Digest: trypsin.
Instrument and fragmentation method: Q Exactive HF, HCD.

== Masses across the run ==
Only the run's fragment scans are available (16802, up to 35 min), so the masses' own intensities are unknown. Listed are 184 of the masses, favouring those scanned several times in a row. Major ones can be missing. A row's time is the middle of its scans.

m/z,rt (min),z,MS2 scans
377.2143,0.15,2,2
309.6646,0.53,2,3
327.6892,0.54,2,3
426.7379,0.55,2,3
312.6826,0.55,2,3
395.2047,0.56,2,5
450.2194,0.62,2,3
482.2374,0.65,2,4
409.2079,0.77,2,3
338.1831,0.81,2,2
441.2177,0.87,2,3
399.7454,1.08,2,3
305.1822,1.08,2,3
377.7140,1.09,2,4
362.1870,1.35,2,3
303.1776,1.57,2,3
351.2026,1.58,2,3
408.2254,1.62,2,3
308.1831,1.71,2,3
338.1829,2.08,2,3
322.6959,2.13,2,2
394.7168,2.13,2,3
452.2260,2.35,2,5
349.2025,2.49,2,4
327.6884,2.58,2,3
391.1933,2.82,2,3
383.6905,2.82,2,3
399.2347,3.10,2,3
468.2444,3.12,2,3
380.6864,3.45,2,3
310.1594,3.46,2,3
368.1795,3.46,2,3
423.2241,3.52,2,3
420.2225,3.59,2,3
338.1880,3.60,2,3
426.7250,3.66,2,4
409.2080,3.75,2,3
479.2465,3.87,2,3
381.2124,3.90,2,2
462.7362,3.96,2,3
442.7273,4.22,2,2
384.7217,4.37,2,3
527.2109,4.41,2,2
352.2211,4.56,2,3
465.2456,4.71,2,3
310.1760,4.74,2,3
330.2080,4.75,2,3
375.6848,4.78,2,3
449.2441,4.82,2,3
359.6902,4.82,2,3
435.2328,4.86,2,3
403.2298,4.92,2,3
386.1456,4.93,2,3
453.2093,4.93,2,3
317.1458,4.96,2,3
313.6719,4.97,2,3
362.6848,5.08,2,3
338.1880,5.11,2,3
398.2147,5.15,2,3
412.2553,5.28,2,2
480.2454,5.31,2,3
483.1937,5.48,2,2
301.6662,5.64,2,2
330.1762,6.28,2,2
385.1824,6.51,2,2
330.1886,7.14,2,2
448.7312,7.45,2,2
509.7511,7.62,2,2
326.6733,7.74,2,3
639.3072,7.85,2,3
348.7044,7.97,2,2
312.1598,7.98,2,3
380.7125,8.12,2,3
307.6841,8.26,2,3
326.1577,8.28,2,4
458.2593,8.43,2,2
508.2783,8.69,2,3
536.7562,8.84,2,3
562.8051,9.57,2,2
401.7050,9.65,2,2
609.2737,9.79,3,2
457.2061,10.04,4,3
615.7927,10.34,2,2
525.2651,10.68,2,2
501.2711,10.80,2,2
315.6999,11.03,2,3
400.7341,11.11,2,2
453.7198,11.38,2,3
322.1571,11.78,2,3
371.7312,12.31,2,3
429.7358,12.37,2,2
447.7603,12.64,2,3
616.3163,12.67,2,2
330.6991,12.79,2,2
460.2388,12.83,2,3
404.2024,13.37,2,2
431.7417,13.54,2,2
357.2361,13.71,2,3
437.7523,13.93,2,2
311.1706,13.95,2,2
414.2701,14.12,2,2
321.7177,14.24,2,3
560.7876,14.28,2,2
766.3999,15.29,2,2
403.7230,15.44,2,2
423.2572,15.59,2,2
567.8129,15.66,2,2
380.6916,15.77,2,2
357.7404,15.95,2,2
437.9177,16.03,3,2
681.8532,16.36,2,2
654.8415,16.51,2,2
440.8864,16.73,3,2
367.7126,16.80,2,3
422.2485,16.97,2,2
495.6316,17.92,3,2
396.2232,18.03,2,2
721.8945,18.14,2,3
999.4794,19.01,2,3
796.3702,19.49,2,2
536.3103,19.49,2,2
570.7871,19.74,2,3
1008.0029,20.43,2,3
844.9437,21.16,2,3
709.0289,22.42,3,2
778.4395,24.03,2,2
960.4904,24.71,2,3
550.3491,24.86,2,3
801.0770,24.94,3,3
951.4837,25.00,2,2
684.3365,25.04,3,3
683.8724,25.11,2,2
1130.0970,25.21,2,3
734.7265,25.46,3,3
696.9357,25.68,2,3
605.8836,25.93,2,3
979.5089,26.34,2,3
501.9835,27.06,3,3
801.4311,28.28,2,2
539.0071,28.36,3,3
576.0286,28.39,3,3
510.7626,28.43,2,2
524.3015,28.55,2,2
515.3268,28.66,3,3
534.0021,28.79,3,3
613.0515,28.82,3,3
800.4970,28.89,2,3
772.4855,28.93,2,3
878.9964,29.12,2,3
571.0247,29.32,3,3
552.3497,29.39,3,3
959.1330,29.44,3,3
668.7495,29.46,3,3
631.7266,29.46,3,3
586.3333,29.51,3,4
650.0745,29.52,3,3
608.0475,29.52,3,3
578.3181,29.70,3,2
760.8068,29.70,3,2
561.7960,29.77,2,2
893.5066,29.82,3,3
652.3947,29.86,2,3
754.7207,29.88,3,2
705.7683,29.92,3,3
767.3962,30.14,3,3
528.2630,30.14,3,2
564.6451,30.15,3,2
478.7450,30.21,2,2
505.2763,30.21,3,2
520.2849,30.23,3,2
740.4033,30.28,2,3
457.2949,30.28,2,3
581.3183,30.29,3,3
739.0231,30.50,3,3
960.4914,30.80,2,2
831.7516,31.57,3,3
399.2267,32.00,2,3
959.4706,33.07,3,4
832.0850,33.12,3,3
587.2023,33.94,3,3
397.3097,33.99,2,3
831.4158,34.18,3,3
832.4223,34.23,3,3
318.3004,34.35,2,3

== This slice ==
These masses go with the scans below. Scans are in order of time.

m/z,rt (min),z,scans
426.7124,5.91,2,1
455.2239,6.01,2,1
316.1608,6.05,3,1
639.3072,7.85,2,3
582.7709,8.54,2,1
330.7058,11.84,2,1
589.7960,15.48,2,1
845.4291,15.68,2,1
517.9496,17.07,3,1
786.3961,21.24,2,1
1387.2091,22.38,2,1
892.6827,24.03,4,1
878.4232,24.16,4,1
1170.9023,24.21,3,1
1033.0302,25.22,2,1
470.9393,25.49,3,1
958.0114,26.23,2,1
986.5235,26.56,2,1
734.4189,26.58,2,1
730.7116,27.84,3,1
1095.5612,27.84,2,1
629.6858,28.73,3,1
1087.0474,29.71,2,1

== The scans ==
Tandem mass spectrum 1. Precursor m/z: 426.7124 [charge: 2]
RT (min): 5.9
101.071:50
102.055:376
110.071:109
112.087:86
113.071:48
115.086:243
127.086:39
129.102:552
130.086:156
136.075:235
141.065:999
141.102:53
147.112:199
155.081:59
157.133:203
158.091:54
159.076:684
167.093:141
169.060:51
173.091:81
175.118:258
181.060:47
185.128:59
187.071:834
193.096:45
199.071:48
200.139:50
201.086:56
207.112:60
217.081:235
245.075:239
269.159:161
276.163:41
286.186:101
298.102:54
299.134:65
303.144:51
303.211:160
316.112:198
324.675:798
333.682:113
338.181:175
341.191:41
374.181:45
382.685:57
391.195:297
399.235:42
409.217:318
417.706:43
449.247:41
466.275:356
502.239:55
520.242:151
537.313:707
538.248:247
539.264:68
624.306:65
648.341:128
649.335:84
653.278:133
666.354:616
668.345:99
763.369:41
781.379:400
Candidate: ADEAYRK
Estimated probability: 99%
Identified fragments: 187.071 (b(2)), 324.675 (y(5)-H2O 2+), 537.313 (y(4)), 159.076 (a(2)), 666.354 (y(5)), 129.102 (y(1)-H2O), 781.379 (y(6)), 102.055 (imm. E), 466.275 (y(3)), 391.195 (y(6) 2+), 245.075 (internal DE), 136.075 (imm. Y), 217.081 (internal DE-CO), 147.112 (y(1)), 316.112 (b(3)), 269.159 (y(4) 2+), 303.211 (y(2)), 130.086 (y(1)-NH3), 648.341 (y(5)-H2O), 333.682 (y(5) 2+), 286.186 (y(2)-NH3), 112.087 (imm. R-NH3), 649.335 (y(5)-NH3), 173.091 (internal EA-CO), 382.685 (y(6)-NH3 2+), 201.086 (internal EA), 298.102 (b(3)-H2O), 169.060 (b(2)-H2O), 417.706 (parent-H2O 2+), 763.369 (y(6)-H2O), 449.247 (y(3)-NH3)

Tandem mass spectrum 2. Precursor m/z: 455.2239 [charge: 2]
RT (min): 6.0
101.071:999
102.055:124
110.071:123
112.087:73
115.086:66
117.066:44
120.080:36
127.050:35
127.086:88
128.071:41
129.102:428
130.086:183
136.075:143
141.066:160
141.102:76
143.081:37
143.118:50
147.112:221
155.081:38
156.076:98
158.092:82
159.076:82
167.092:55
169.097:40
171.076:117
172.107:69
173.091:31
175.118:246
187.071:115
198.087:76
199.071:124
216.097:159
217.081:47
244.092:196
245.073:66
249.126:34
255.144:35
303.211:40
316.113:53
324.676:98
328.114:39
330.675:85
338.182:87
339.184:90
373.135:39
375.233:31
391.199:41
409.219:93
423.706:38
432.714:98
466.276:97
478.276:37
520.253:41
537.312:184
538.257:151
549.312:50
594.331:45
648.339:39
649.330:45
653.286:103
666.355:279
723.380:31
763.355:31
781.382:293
Compared with scan 1, this peptide measures about 57.02 Da heavier. The peaks in common include scan 1's y(1), y(2), y(3), y(4), y(5), y(6) and y(6) 2+. Shifted by that mass: that scan's b(2) to 244.092, b(3) to 373.135.
Candidate: [+57.0215]-ADEAYRK
Estimated probability: 85%
Other contenders: other 15%
Identified fragments: 101.071 (a(1)), 129.102 (y(1)-H2O), 781.382 (y(6)), 666.355 (y(5)), 147.112 (y(1)), 244.092 (b(2)), 537.312 (y(4)), 130.086 (y(1)-NH3), 216.097 (a(2)), 136.075 (imm. Y), 102.055 (imm. E), 324.676 (y(5)-H2O 2+), 466.276 (y(3)), 112.087 (imm. R-NH3), 316.113 (internal DEA), 649.330 (y(5)-NH3), 520.253 (internal EAYR), 391.199 (y(6) 2+), 303.211 (y(2)), 648.339 (y(5)-H2O), 373.135 (b(3))

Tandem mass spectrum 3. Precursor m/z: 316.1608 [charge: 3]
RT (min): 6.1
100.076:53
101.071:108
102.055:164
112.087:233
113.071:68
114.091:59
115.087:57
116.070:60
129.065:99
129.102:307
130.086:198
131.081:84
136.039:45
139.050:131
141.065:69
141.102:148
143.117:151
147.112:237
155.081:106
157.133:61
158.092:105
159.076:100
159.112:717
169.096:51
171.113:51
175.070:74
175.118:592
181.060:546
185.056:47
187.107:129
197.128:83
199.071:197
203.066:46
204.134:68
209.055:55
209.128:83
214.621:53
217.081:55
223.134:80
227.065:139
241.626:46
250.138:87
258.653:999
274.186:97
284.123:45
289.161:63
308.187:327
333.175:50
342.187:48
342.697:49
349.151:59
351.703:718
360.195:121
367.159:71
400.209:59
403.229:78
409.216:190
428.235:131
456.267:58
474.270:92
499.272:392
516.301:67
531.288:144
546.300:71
Candidate: EDSVANRR
Estimated probability: 99%
Identified fragments: 258.653 (y(4) 2+), 351.703 (y(6) 2+), 159.112 (internal SV-CO), 175.118 (y(1)), 499.272 (y(4)-NH3), 308.187 (y(5) 2+), 112.087 (imm. R-NH3), 409.216 (y(7) 2+), 102.055 (a(1)), 143.117 (internal VA-CO), 227.065 (b(2)-H2O), 428.235 (y(3)-NH3), 187.107 (internal SV), 158.092 (y(1)-NH3), 250.138 (y(4)-NH3 2+), 223.134 (y(3) 2+), 175.070 (internal DS-CO), 516.301 (y(4)), 400.209 (y(7)-H2O 2+), 217.081 (a(2)), 214.621 (y(3)-NH3 2+), 169.096 (internal SV-H2O), 171.113 (internal VA), 342.697 (y(6)-H2O 2+), 342.187 (internal ANR), 185.056 (internal DS-H2O), 203.066 (internal DS)

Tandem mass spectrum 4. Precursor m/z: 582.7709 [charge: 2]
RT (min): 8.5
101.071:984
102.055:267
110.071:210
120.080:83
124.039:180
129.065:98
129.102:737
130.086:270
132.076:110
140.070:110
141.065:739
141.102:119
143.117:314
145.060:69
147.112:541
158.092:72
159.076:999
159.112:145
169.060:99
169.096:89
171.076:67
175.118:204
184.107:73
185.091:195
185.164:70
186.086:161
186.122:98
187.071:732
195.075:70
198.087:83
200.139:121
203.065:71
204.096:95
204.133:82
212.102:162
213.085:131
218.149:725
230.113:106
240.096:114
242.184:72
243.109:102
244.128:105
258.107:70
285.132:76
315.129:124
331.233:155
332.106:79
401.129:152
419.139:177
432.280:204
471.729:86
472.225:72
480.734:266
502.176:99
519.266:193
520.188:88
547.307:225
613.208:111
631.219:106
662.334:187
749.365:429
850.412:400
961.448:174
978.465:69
Candidate: GEQTSDDTIAK
Estimated probability: 99%
Identified fragments: 159.076 (a(2)), 101.071 (imm. Q), 129.102 (y(1)-H2O), 187.071 (b(2)), 218.149 (y(2)), 147.112 (y(1)), 749.365 (y(7)), 850.412 (y(8)), 130.086 (y(1)-NH3), 102.055 (imm. E), 480.734 (y(9)-H2O 2+), 547.307 (y(5)), 432.280 (y(4)), 662.334 (y(6)), 419.139 (internal TSDD), 961.448 (y(9)-NH3), 212.102 (internal QT-H2O), 331.233 (y(3)), 315.129 (b(3)), 200.139 (y(2)-H2O), 240.096 (internal EQ-H2O), 230.113 (internal QT), 169.060 (b(2)-H2O), 332.106 (internal DDT), 203.065 (internal SD), 258.107 (internal EQ), 978.465 (y(9))

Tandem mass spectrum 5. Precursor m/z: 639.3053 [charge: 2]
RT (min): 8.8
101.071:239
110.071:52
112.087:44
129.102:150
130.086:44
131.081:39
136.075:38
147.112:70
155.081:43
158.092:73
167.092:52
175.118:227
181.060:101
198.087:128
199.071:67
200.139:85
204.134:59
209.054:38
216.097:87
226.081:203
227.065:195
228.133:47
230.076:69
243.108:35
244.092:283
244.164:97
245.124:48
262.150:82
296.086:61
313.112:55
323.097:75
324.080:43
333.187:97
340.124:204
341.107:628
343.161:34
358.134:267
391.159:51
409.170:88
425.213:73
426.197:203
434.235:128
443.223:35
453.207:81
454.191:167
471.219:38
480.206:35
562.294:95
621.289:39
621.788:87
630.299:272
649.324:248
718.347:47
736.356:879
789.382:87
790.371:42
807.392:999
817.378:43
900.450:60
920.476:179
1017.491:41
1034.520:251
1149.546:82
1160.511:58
Candidate: QDNLASSQTASR
Estimated probability: 99%
Identified fragments: 807.392 (y(8)), 736.356 (y(7)), 341.107 (b(3)-NH3), 244.092 (b(2)), 630.299 (parent-H2O 2+), 358.134 (b(3)), 1034.520 (y(10)), 649.324 (y(6)), 101.071 (a(1)), 175.118 (y(1)), 340.124 (b(3)-H2O), 226.081 (b(2)-H2O), 227.065 (b(2)-NH3), 920.476 (y(9)), 454.191 (b(4)-NH3), 434.235 (y(4)), 333.187 (y(3)), 562.294 (y(5)), 789.382 (y(8)-H2O), 216.097 (a(2)), 200.139 (internal NL-CO), 1149.546 (y(11)), 262.150 (y(2)), 453.207 (b(4)-H2O), 158.092 (y(1)-NH3), 230.076 (internal DN), 245.124 (y(2)-NH3), 228.133 (internal NL), 718.347 (y(7)-H2O), 112.087 (imm. R-NH3), 790.371 (y(8)-NH3), 1017.491 (y(10)-NH3), 471.219 (b(4)), 443.223 (a(4)), 343.161 (internal DNL)

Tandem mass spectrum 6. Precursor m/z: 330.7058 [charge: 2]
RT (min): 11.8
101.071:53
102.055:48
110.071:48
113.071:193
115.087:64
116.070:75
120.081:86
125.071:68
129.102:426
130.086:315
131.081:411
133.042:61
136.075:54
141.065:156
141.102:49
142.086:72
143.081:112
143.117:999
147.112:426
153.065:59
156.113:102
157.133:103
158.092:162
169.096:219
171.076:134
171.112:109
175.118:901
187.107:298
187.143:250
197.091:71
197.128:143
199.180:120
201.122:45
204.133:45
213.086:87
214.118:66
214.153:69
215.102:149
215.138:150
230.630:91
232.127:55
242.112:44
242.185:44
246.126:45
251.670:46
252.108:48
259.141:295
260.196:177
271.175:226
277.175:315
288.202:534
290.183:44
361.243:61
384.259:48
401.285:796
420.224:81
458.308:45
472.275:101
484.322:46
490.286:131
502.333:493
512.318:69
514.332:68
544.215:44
Candidate: unidentified

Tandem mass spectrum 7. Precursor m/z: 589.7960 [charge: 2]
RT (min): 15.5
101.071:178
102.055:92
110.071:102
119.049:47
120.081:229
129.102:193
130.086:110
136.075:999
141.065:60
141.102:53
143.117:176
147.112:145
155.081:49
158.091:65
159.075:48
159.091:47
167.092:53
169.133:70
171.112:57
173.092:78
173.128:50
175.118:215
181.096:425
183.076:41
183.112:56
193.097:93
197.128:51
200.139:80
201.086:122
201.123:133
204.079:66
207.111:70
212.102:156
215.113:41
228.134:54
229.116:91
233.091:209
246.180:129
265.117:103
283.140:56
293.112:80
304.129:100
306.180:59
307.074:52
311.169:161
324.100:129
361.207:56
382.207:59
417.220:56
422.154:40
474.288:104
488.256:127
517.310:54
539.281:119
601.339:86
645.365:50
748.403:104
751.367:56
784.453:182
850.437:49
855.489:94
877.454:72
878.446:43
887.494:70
Candidate: YC[+57.0215]APNVIDVK
Estimated probability: 99%
Identified fragments: 136.075 (imm. Y), 129.102 (y(1)-H2O), 784.453 (y(7)), 311.169 (internal PNV), 147.112 (y(1)), 324.100 (b(2)), 246.180 (y(2)), 539.281 (internal PNVID), 130.086 (y(1)-NH3), 474.288 (y(4)), 855.489 (y(8)), 382.207 (internal APNV), 283.140 (internal APN), 361.207 (y(3))
Likely co-fragmented peptide: YEELQITAGR (2+), giving 175.118 (y(1)), 293.112 (b(2)), 422.154 (b(3)), 517.310 (y(5)), 645.365 (y(6)), 887.494 (y(8))

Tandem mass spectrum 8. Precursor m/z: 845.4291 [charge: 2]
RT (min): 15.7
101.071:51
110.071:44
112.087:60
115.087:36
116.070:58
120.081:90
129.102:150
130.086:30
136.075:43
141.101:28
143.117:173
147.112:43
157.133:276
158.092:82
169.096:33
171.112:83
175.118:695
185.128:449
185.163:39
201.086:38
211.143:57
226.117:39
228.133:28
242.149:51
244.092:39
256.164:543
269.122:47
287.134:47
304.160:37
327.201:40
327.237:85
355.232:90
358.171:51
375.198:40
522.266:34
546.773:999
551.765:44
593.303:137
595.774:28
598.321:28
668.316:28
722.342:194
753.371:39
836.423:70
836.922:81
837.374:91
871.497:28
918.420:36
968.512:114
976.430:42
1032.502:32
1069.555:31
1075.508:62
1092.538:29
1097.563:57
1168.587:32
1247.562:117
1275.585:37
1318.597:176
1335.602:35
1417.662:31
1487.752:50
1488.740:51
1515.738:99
Candidate: ALAVAGDVRDEAFAER
Estimated probability: 99%
Identified fragments: 546.773 (y(9) 2+), 175.118 (y(1)), 256.164 (b(3)), 185.128 (b(2)), 157.133 (a(2)), 722.342 (y(6)), 1318.597 (y(12)-NH3), 143.117 (internal AV-CO), 593.303 (y(5)), 1247.562 (y(11)-NH3), 968.512 (b(10)), 1515.738 (b(15)), 837.374 (y(7)), 355.232 (b(4)), 120.081 (imm. F), 327.237 (a(4)), 171.112 (internal AV), 158.092 (y(1)-NH3), 836.922 (parent-NH3 2+), 836.423 (parent-H2O 2+), 1075.508 (y(9)-NH3), 112.087 (imm. R-NH3), 1097.563 (b(11)), 358.171 (y(3)-NH3), 242.149 (internal AVA), 1487.752 (a(15)), 287.134 (y(2)-NH3), 375.198 (y(3)), 753.371 (y(14) 2+), 244.092 (internal AGD), 201.086 (internal EA), 304.160 (y(2)), 522.266 (y(4)), 1168.587 (b(12)), 1069.555 (a(11)), 1417.662 (y(13)-NH3), 1092.538 (y(9)), 228.133 (internal VAG), 598.321 (b(7)), 668.316 (y(12) 2+), 595.774 (y(10)-NH3 2+)

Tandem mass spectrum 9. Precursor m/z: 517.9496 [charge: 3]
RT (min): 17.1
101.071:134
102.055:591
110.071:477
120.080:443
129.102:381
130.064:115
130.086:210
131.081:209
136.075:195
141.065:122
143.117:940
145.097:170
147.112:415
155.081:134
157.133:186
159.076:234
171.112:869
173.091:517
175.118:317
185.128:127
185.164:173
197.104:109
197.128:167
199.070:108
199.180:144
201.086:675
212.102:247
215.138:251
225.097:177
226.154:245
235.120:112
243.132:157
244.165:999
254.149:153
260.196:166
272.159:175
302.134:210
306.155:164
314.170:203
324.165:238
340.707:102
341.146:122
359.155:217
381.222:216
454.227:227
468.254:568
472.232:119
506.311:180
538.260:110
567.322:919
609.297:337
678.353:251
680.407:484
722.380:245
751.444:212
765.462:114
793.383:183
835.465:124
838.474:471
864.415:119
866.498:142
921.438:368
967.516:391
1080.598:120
Candidate: LGTAEIESALVSHPK
Estimated probability: 99%
Identified fragments: 244.165 (y(2)), 143.117 (a(2)), 567.322 (y(5)), 171.112 (b(2)), 201.086 (internal AE), 102.055 (imm. E), 468.254 (y(4)), 173.091 (internal TA), 680.407 (y(6)), 110.071 (imm. H), 838.474 (y(8)), 147.112 (y(1)), 967.516 (y(9)), 129.102 (y(1)-H2O), 215.138 (internal EI-CO), 226.154 (y(2)-H2O), 324.165 (internal VSH), 159.076 (internal GT), 454.227 (b(5)-H2O), 359.155 (internal GTAE), 381.222 (y(3)), 751.444 (y(7)), 302.134 (internal TAE), 130.086 (y(1)-NH3), 131.081 (internal GT-CO), 314.170 (internal AEI), 157.133 (internal AL-CO), 225.097 (internal SH), 272.159 (b(3)), 145.097 (internal TA-CO), 306.155 (internal VSH-H2O), 243.132 (internal EI), 254.149 (b(3)-H2O), 155.081 (internal TA-H2O), 185.128 (internal AL), 141.065 (internal GT-H2O), 1080.598 (y(10)), 235.120 (internal HP), 197.104 (internal SH-CO), 340.707 (y(6) 2+)

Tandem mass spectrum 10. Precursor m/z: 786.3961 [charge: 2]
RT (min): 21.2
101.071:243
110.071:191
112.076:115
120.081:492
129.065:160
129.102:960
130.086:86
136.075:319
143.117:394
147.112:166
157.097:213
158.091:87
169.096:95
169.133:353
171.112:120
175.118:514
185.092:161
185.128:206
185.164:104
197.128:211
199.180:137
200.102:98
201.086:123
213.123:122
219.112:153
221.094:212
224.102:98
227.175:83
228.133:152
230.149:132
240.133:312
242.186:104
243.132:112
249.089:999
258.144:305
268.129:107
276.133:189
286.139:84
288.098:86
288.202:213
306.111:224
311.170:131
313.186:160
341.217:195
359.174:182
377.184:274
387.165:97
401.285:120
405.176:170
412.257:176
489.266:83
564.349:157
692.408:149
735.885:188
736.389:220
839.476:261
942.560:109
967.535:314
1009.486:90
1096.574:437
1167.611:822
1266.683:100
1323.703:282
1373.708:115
Candidate: M[+15.9949]TGVAEQFQYILR
Estimated probability: 99%
Identified fragments: 249.089 (b(2)), 129.102 (internal GV-CO), 1167.611 (y(9)), 175.118 (y(1)), 120.081 (imm. F), 1096.574 (y(8)), 143.117 (internal VA-CO), 136.075 (imm. Y), 967.535 (y(7)), 240.133 (internal TGV-H2O), 258.144 (internal TGV), 1323.703 (y(11)), 377.184 (a(4)), 839.476 (y(6)), 101.071 (imm. Q), 306.111 (b(3)), 157.097 (internal GV), 288.202 (y(2)), 221.094 (a(2)), 276.133 (internal QF), 405.176 (b(4)), 185.092 (b(2)-CH4SO), 564.349 (y(4)), 228.133 (internal GVA), 692.408 (y(5)), 199.180 (internal IL-CO), 201.086 (internal AE), 171.112 (internal VA), 401.285 (y(3)), 1266.683 (y(10)), 387.165 (b(4)-H2O), 158.091 (y(1)-NH3), 288.098 (b(3)-H2O), 227.175 (internal IL)

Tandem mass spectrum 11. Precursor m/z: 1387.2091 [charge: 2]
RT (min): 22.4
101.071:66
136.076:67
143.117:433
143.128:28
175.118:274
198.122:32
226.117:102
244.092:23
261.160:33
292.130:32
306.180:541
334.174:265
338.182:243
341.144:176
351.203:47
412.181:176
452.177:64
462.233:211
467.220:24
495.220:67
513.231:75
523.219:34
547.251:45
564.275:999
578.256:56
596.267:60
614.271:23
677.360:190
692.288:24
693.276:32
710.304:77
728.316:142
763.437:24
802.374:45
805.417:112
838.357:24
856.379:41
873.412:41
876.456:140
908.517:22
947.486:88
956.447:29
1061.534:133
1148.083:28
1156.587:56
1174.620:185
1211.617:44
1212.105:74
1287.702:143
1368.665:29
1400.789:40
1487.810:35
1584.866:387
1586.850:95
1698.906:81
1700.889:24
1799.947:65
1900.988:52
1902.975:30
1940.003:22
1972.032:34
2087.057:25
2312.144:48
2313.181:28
Candidate: [+57.0215]-LYQPQDATTNPSLILNAAQIPEYR
Estimated probability: 60%
Other contenders: other 40%
Identified fragments: 564.275 (y(4)), 306.180 (a(2)), 143.117 (a(1)), 1584.866 (y(14)), 175.118 (y(1)), 334.174 (b(2)), 338.182 (y(2)), 462.233 (b(3)), 677.360 (y(5)), 1174.620 (y(10)), 412.181 (internal PQDA), 341.144 (internal PQD), 1287.702 (y(11)), 876.456 (y(7)), 1061.534 (y(9)), 805.417 (y(6)), 226.117 (internal QP), 947.486 (y(8)), 1698.906 (y(15)), 513.231 (internal PQDAT), 1212.105 (y(22)-NH3 2+), 136.076 (imm. Y), 101.071 (imm. Q), 1799.947 (y(16)), 1156.587 (y(21) 2+), 1900.988 (y(17)), 2312.144 (y(21)), 802.374 (b(6)), 547.251 (y(4)-NH3), 1211.617 (y(22)-H2O 2+), 873.412 (b(7)), 856.379 (b(7)-NH3), 1400.789 (y(12)), 1487.810 (y(13)), 1972.032 (y(18)), 198.122 (internal QP-CO), 292.130 (internal YQ), 956.447 (b(8)-H2O), 1148.083 (y(21)-NH3 2+), 2087.057 (y(19)), 467.220 (y(3)), 244.092 (internal QD)

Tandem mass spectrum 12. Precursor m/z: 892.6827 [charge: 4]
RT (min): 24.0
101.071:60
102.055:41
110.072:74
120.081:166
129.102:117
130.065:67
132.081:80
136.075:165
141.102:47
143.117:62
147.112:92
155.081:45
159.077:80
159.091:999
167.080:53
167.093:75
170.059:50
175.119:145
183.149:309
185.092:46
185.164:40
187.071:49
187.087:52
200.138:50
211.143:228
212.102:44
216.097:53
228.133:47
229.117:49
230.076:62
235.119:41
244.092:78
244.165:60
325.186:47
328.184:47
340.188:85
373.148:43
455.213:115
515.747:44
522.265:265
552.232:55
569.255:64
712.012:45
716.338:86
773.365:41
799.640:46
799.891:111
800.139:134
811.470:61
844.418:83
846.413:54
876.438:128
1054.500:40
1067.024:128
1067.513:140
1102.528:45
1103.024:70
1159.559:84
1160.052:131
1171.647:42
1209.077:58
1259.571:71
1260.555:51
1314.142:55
Candidate: GEWPLEDNPLVNAPHVQAELVNDWQH[+57.0215]PYSR
Estimated probability: 40%
Other contenders: other 60%
Identified fragments: 159.091 (imm. W), 183.149 (internal PL-CO), 522.265 (y(4)), 211.143 (internal PL), 136.075 (imm. Y), 175.119 (y(1)), 800.139 (y(27) 4+ 2nd isotope), 1160.052 (y(19) 2+ isotope), 1067.024 (y(17) 2+), 876.438 (y(22) 3+), 455.213 (internal PLED), 799.891 (y(27) 4+ isotope), 716.338 (y(5)), 340.188 (internal PLE), 1159.559 (y(19) 2+), 844.418 (y(6)), 159.077 (a(2)), 110.072 (imm. H), 1259.571 (y(9)), 1103.024 (y(18) 2+ isotope), 569.255 (internal PLEDN), 230.076 (internal DN), 101.071 (imm. Q), 1209.077 (y(20) 2+), 1314.142 (y(22) 2+), 200.138 (internal VQ-CO), 187.071 (b(2)), 325.186 (internal NPL), 228.133 (internal VQ), 799.640 (y(27) 4+), 1102.528 (y(18) 2+), 212.102 (internal NP), 515.747 (y(7) 2+), 373.148 (b(3)), 102.055 (imm. E), 773.365 (y(19) 3+), 235.119 (internal PH)

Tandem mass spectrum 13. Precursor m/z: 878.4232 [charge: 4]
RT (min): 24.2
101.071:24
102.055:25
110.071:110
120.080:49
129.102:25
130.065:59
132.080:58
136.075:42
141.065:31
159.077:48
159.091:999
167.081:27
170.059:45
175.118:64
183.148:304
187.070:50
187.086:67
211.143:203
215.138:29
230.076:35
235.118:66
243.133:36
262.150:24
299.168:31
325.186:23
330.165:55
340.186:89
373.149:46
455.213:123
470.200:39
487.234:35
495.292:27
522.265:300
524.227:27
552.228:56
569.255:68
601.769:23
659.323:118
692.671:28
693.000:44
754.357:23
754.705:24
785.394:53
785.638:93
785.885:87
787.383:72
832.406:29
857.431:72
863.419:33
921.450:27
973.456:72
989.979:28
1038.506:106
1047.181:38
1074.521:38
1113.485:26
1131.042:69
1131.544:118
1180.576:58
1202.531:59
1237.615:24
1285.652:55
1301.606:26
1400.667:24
Candidate: GEWPLEDNPLVNAPHVQAELVNDWQHPYSR
Estimated probability: 99%
Identified fragments: 159.091 (imm. W), 183.148 (internal PL-CO), 522.265 (y(4)), 211.143 (internal PL), 455.213 (internal PLED), 659.323 (y(5)), 1131.544 (y(19) 2+ isotope), 110.071 (imm. H), 1038.506 (y(17) 2+), 340.186 (internal PLE), 973.456 (y(7)), 787.383 (y(6)), 857.431 (y(22) 3+), 1131.042 (y(19) 2+), 569.255 (internal PLEDN), 235.118 (internal PH), 175.118 (y(1)), 1202.531 (y(9)), 1180.576 (y(20) 2+), 1285.652 (y(22) 2+), 330.165 (y(5) 2+), 187.070 (b(2)), 159.077 (a(2)), 373.149 (b(3)), 693.000 (y(17) 3+ isotope), 136.075 (imm. Y), 470.200 (b(4)), 243.133 (internal LE), 230.076 (internal DN), 487.234 (y(7) 2+), 299.168 (internal VQA), 215.138 (internal LE-CO), 692.671 (y(17) 3+), 989.979 (y(16) 2+), 495.292 (internal PLVNA), 921.450 (y(15) 2+), 1301.606 (y(10)), 102.055 (imm. E), 101.071 (imm. Q), 262.150 (y(2)), 325.186 (internal NPL), 601.769 (y(9) 2+), 754.357 (y(19) 3+)

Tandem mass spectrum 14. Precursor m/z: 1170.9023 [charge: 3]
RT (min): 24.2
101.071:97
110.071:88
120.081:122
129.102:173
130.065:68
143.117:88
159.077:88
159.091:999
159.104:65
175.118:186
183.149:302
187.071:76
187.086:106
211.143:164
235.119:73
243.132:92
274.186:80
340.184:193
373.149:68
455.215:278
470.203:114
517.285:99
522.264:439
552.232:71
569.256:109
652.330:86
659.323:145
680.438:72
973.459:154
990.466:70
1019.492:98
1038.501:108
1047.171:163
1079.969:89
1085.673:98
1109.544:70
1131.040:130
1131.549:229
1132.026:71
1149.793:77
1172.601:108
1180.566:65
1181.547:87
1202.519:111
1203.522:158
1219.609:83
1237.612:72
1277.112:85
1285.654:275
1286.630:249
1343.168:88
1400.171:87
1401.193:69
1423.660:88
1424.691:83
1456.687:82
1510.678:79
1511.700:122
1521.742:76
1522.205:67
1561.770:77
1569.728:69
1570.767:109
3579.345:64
The same neutral mass as scan 13, in a different charge state and at about the same time. Shared peaks include scan 13's y(1), y(4), y(5), y(7), y(9), y(17) 2+, y(19) 2+ and y(20) 2+.
Candidate: GEWPLEDNPLVNAPHVQAELVNDWQHPYSR
Estimated probability: 90%
Identified fragments: 159.091 (imm. W), 522.264 (y(4)), 455.215 (internal PLED), 1131.549 (y(19) 2+ isotope), 340.184 (internal PLE), 175.118 (y(1)), 1203.522 (y(9) isotope), 973.459 (y(7)), 659.323 (y(5)), 1131.040 (y(19) 2+), 470.203 (b(4)), 1202.519 (y(9)), 569.256 (internal PLEDN), 1038.501 (y(17) 2+), 101.071 (imm. Q), 159.077 (a(2)), 110.071 (imm. H), 1400.171 (y(24) 2+), 187.071 (b(2)), 373.149 (b(3)), 1180.566 (y(20) 2+)

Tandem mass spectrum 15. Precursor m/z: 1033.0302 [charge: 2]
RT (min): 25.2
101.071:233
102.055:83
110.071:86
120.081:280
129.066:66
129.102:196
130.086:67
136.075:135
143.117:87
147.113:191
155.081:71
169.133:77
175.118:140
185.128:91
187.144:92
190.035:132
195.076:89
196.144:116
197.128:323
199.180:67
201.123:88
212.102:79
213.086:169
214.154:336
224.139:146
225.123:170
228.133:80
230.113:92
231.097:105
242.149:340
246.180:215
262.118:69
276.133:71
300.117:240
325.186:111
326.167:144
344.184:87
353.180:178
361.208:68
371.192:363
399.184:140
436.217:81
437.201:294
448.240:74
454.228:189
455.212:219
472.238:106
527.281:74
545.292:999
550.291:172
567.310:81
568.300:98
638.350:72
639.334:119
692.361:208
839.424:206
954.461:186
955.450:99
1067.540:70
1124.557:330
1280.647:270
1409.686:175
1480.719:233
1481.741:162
Candidate: QLETLAEGVGIDFFPSDVK
Estimated probability: 99%
Identified fragments: 545.292 (y(5)), 371.192 (b(3)), 242.149 (b(2)), 214.154 (a(2)), 1124.557 (y(10)), 120.081 (imm. F), 1280.647 (y(12)), 300.117 (internal PSD), 101.071 (a(1)), 1480.719 (y(14)), 455.212 (b(4)-NH3), 246.180 (y(2)), 692.361 (y(6)), 839.424 (y(7)), 129.102 (y(1)-H2O), 147.113 (y(1)), 454.228 (b(4)-H2O), 954.461 (y(8)), 353.180 (b(3)-H2O), 1409.686 (y(13)), 225.123 (b(2)-NH3), 213.086 (internal ET-H2O), 224.139 (b(2)-H2O), 399.184 (internal PSDV), 639.334 (b(6)-NH3), 472.238 (b(4)), 231.097 (internal ET), 568.300 (b(5)-NH3), 185.128 (internal LA), 344.184 (y(3)-NH3), 102.055 (imm. E), 567.310 (b(5)-H2O), 448.240 (y(4)), 527.281 (y(5)-H2O), 638.350 (b(6)-H2O), 1067.540 (y(9)), 361.208 (y(3)), 130.086 (y(1)-NH3)

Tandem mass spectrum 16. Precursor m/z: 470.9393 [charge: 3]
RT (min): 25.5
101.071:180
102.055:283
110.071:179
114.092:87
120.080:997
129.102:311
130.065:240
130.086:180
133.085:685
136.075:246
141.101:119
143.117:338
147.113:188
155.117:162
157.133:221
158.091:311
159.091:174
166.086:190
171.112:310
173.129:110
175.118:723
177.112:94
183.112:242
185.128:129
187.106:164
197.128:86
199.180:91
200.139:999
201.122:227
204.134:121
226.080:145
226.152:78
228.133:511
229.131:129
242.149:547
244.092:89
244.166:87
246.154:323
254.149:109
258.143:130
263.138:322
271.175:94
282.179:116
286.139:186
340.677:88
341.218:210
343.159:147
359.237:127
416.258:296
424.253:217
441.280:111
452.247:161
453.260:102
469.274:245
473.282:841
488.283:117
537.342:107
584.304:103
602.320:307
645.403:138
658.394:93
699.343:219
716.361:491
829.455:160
Candidate: NLLGAILNEGGLAR
Estimated probability: 99%
Identified fragments: 200.139 (a(2)), 473.282 (y(5)), 175.118 (y(1)), 242.149 (internal LGA), 228.133 (b(2)), 716.361 (y(7)), 246.154 (y(2)), 158.091 (y(1)-NH3), 602.320 (y(6)), 416.258 (y(4)), 102.055 (imm. E), 469.274 (b(5)), 699.343 (y(7)-NH3), 341.218 (b(3)), 452.247 (b(5)-NH3), 829.455 (y(8)), 226.080 (internal EGG-H2O), 229.131 (y(2)-NH3), 359.237 (y(3)), 441.280 (a(5)), 584.304 (y(6)-H2O), 244.092 (internal EGG)

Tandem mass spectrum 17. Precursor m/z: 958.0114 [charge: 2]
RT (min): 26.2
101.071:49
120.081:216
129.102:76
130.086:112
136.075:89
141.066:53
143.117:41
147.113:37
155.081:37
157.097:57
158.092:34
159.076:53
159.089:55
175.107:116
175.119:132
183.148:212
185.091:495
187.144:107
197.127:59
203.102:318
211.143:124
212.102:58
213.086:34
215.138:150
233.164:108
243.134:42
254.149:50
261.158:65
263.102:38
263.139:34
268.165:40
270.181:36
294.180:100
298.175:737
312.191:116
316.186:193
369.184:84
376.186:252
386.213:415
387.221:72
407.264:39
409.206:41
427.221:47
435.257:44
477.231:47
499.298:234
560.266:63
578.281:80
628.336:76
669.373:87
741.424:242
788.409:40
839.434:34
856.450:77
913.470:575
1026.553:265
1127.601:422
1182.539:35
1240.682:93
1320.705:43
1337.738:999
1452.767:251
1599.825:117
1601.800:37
Candidate: TTLFDPITLGDLELPNR
Estimated probability: 99%
Identified fragments: 1337.738 (y(12)), 298.175 (b(3)-H2O), 913.470 (y(8)), 185.091 (b(2)-H2O), 1127.601 (y(10)), 386.213 (y(3)), 203.102 (b(2)), 1026.553 (y(9)), 376.186 (internal LFD), 1452.767 (y(13)), 741.424 (y(6)), 499.298 (y(4)), 120.081 (imm. F), 183.148 (internal PI-CO), 316.186 (b(3)), 215.138 (internal TL), 175.119 (y(1)), 211.143 (internal PI), 1599.825 (y(14)), 312.191 (internal PIT), 175.107 (a(2)), 233.164 (internal LF-CO), 187.144 (internal TL-CO), 294.180 (internal PIT-H2O), 1240.682 (y(11)), 669.373 (y(12) 2+), 369.184 (y(3)-NH3), 578.281 (b(5)), 856.450 (y(7)), 628.336 (y(5)), 261.158 (internal LF), 560.266 (b(5)-H2O), 197.127 (internal TL-H2O), 212.102 (internal PN), 477.231 (internal TLFD), 1320.705 (y(12)-NH3), 243.134 (internal LE), 788.409 (b(7)), 263.102 (internal FD), 158.092 (y(1)-NH3), 213.086 (internal DP)

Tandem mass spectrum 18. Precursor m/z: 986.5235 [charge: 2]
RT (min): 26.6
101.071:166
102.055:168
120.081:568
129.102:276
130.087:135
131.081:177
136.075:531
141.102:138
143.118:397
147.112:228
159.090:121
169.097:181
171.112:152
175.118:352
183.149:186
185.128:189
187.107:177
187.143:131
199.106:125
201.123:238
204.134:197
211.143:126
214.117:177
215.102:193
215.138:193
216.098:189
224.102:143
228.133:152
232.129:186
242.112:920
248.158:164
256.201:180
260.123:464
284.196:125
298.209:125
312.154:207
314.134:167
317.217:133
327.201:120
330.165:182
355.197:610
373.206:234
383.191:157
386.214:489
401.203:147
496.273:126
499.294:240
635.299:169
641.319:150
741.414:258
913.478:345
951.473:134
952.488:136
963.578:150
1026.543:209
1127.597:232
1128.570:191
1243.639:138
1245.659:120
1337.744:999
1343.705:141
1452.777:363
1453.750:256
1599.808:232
Compared with scan 17, this peptide measures about 57.02 Da heavier. The peaks in common include scan 17's y(4), y(6), y(8), y(9), y(10), y(12), y(13) and y(14). Shifted by that mass: that scan's b(2) to 260.123, b(3) to 373.206, b(5) to 635.299.
Candidate: [+57.0215]-TTLFDPITLGDLELPNR
Estimated probability: 70%
Other contenders: other 30%
Identified fragments: 1337.744 (y(12)), 242.112 (b(2)-H2O), 355.197 (b(3)-H2O), 120.081 (imm. F), 386.214 (y(3)), 260.123 (b(2)), 143.118 (internal LG-CO), 1452.777 (y(13)), 175.118 (y(1)), 913.478 (y(8)), 741.414 (y(6)), 499.294 (y(4)), 373.206 (b(3)), 1599.808 (y(14)), 1127.597 (y(10)), 1026.543 (y(9)), 215.138 (internal TL), 232.129 (a(2)), 183.149 (internal PI-CO), 131.081 (a(1)), 635.299 (b(5)), 102.055 (imm. E), 171.112 (internal LG), 187.143 (internal TL-CO), 211.143 (internal PI)

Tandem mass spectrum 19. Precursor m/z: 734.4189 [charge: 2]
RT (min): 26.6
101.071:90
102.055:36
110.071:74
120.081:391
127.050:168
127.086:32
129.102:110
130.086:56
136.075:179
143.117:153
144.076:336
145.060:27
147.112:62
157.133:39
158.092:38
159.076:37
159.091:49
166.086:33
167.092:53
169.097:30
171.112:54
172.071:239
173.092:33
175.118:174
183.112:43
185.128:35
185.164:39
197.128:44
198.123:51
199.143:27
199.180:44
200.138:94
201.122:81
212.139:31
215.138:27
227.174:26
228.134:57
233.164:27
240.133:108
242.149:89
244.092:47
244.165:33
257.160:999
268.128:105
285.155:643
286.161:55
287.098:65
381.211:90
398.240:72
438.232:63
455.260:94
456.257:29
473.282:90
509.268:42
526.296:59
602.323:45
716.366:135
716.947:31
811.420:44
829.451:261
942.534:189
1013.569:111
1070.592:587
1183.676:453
Against scan 16, this peptide measures about 57.03 Da heavier. Recurring here: that scan's y(1), y(5), y(6), y(7) and y(8). Shifted by that mass: that scan's b(2) to 285.155, b(3) to 398.240, b(5) to 526.296.
Candidate: [+57.0215]-NLLGAILNEGGLAR
Estimated probability: 55%
Other contenders: other 45%
Identified fragments: 257.160 (a(2)), 285.155 (b(2)), 1070.592 (y(11)), 1183.676 (y(12)), 144.076 (a(1)), 829.451 (y(8)), 172.071 (b(1)), 942.534 (y(9)), 175.118 (y(1)), 143.117 (internal LG-CO), 716.366 (y(7)), 1013.569 (y(10)), 268.128 (b(2)-NH3), 200.138 (internal LN-CO), 455.260 (b(4)), 381.211 (b(3)-NH3), 473.282 (y(5)), 242.149 (internal LGA), 398.240 (b(3)), 438.232 (b(4)-NH3), 526.296 (b(5)), 228.134 (internal LN), 171.112 (internal LG), 244.092 (internal NE), 602.323 (y(6)), 199.180 (internal LL-CO), 509.268 (b(5)-NH3), 157.133 (internal AI-CO), 158.092 (y(1)-NH3), 102.055 (imm. E), 185.128 (internal AI), 456.257 (y(5)-NH3), 227.174 (internal LL)

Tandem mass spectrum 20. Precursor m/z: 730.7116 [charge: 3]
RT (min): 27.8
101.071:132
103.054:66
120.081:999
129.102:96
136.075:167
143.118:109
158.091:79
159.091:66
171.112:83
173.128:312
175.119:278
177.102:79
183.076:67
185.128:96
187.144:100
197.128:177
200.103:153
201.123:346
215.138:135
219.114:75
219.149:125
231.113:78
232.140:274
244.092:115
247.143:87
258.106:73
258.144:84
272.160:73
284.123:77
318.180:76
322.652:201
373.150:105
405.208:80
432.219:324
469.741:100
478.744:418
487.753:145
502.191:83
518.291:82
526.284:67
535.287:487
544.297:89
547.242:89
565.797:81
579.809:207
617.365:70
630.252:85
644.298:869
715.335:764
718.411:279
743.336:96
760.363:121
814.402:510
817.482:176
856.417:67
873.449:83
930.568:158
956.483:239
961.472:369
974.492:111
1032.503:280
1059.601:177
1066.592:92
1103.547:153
Candidate: QFNEAGLLTLAAFVAPDAEGR
Estimated probability: 99%
Identified fragments: 120.081 (imm. F), 644.298 (y(6)), 715.335 (y(7)), 814.402 (y(8)), 961.472 (y(9)), 432.219 (y(4)), 1032.503 (y(10)), 175.119 (y(1)), 232.140 (y(2)), 956.483 (b(9)-H2O), 322.652 (y(6) 2+), 197.128 (internal LT-H2O), 1103.547 (y(11)), 215.138 (internal LT), 101.071 (a(1)), 219.149 (internal FV-CO), 760.363 (b(7)), 244.092 (internal NE), 974.492 (b(9)), 143.118 (internal GL-CO), 373.150 (b(3)-NH3), 187.144 (internal LT-CO), 185.128 (internal LA), 743.336 (b(7)-NH3), 547.242 (y(5)), 247.143 (internal FV), 630.252 (b(6)-NH3), 502.191 (b(4)-NH3), 171.112 (internal GL), 873.449 (b(8)), 158.091 (y(1)-NH3), 284.123 (internal APD), 318.180 (internal AFV), 219.114 (internal AF), 258.106 (internal EAG), 856.417 (b(8)-NH3)

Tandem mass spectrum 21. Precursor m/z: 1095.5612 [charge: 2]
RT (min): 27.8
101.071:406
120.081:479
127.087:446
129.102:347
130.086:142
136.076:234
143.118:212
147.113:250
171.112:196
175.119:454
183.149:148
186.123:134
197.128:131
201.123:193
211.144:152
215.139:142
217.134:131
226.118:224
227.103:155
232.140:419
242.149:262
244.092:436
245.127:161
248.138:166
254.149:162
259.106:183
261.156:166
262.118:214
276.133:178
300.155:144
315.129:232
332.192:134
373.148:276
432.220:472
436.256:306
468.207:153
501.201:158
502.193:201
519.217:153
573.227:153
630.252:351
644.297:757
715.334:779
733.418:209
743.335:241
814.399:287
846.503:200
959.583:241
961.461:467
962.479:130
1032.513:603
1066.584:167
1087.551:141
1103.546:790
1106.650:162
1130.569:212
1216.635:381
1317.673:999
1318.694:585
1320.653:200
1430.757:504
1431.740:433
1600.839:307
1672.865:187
Same neutral mass as scan 20, in a different charge state and at about the same time. The peaks in common include that scan's y(2), y(4), y(6), y(7), y(8), y(9), y(10) and y(11).
Candidate: QFNEAGLLTLAAFVAPDAEGR
Estimated probability: 99%
Identified fragments: 1317.673 (y(13)), 1103.546 (y(11)), 715.334 (y(7)), 644.297 (y(6)), 1032.513 (y(10)), 1430.757 (y(14)), 120.081 (imm. F), 432.220 (y(4)), 961.461 (y(9)), 175.119 (y(1)), 244.092 (internal NE), 232.140 (y(2)), 101.071 (a(1)), 1216.635 (y(12)), 630.252 (b(6)-NH3), 1600.839 (y(16)), 814.399 (y(8)), 373.148 (b(3)-NH3), 242.149 (internal AGL), 743.335 (b(7)-NH3), 315.129 (internal NEA), 262.118 (internal FN), 143.118 (internal GL-CO), 502.193 (b(4)-NH3), 171.112 (internal GL), 259.106 (b(2)-NH3), 276.133 (b(2)), 248.138 (a(2)), 501.201 (b(4)-H2O), 519.217 (b(4)), 573.227 (b(5)-NH3), 215.139 (internal LT), 197.128 (internal LT-H2O)

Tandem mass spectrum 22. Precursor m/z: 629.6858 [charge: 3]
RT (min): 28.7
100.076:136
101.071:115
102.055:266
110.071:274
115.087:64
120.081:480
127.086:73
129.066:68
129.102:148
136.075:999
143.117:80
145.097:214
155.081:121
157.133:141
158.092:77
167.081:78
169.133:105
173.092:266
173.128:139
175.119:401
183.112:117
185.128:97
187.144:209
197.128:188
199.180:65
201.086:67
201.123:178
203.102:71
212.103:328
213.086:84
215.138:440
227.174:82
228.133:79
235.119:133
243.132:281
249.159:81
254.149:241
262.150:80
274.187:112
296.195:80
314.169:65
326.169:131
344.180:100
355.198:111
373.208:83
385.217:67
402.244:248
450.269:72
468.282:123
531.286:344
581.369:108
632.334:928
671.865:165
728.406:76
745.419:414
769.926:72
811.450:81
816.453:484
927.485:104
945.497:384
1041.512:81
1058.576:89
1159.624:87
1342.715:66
Candidate: ATVTLLETLEALTEQVR
Estimated probability: 99%
Identified fragments: 632.334 (y(5)), 816.453 (y(7)), 215.138 (internal TL), 745.419 (y(6)), 175.119 (y(1)), 945.497 (y(8)), 531.286 (y(4)), 243.132 (internal LE), 102.055 (imm. E), 173.092 (b(2)), 402.244 (y(3)), 254.149 (b(3)-H2O), 145.097 (a(2)), 187.144 (internal TL-CO), 197.128 (internal TL-H2O), 201.123 (internal TV), 157.133 (internal AL-CO), 173.128 (internal TV-CO), 326.169 (internal LET-H2O), 468.282 (b(5)-H2O), 155.081 (b(2)-H2O), 183.112 (internal TV-H2O), 101.071 (imm. Q), 274.187 (y(2)), 355.198 (b(4)-H2O), 581.369 (b(6)-H2O), 927.485 (y(8)-H2O), 344.180 (internal LET), 185.128 (internal AL), 1058.576 (y(9)), 1159.624 (y(10)), 373.208 (b(4)), 227.174 (internal LL), 811.450 (b(8)-H2O), 228.133 (internal QV), 158.092 (y(1)-NH3), 201.086 (internal EA), 385.217 (y(3)-NH3), 314.169 (internal LEA), 199.180 (internal LL-CO)

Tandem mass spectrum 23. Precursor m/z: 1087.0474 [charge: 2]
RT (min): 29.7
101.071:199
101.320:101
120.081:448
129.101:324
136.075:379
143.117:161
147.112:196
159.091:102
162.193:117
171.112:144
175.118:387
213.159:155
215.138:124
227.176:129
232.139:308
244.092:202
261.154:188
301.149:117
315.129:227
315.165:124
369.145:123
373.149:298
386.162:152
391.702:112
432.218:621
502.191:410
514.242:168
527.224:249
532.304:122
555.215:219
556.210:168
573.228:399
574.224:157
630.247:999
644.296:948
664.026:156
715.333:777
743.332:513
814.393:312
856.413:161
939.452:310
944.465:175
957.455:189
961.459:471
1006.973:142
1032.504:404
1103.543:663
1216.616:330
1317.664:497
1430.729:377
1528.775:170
Against scan 21, the neutral mass is about 17.03 Da lighter. The peaks in common include scan 21's y(6), y(7), y(8), y(9), y(10), y(11), y(12) and y(13). Shifted by that mass: scan 21's b(4) to 502.191.
Candidate: [-17.0265]-QFNEAGLLTLAAFVAPDAEGR
Estimated probability: 99%
Identified fragments: 630.247 (b(6)), 644.296 (y(6)), 715.333 (y(7)), 1103.543 (y(11)), 432.218 (y(4)), 743.332 (b(7)), 1317.664 (y(13)), 961.459 (y(9)), 120.081 (imm. F), 502.191 (b(4)), 1032.504 (y(10)), 573.228 (b(5)), 175.118 (y(1)), 1216.616 (y(12)), 814.393 (y(8)), 939.452 (b(9)-H2O), 232.139 (y(2)), 373.149 (b(3)), 315.129 (internal NEA), 555.215 (b(5)-H2O), 244.092 (internal NE), 101.071 (imm. Q), 957.455 (b(9)), 856.413 (b(8)), 143.117 (internal GL-CO), 171.112 (internal GL), 227.176 (internal LL), 215.138 (internal LT)

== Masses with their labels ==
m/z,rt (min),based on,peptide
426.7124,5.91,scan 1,ADEAYRK
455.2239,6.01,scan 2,[+57.0215]-ADEAYRK
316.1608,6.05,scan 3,EDSVANRR
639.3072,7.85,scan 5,QDNLASSQTASR
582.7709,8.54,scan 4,GEQTSDDTIAK
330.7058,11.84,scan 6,no label
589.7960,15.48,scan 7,YC[+57.0215]APNVIDVK
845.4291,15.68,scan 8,ALAVAGDVRDEAFAER
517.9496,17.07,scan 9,LGTAEIESALVSHPK
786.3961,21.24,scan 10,M[+15.9949]TGVAEQFQYILR
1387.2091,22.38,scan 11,[+57.0215]-LYQPQDATTNPSLILNAAQIPEYR (uncertain)
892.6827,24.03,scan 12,GEWPLEDNPLVNAPHVQAELVNDWQH[+57.0215]PYSR (only a guess)
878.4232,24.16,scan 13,GEWPLEDNPLVNAPHVQAELVNDWQHPYSR
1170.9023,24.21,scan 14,GEWPLEDNPLVNAPHVQAELVNDWQHPYSR
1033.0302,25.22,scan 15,QLETLAEGVGIDFFPSDVK
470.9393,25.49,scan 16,NLLGAILNEGGLAR
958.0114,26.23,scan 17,TTLFDPITLGDLELPNR
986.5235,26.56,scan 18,[+57.0215]-TTLFDPITLGDLELPNR (uncertain)
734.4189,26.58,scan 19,[+57.0215]-NLLGAILNEGGLAR (uncertain)
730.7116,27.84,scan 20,QFNEAGLLTLAAFVAPDAEGR
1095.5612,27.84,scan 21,QFNEAGLLTLAAFVAPDAEGR
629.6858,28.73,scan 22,ATVTLLETLEALTEQVR
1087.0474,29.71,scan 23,[-17.0265]-QFNEAGLLTLAAFVAPDAEGR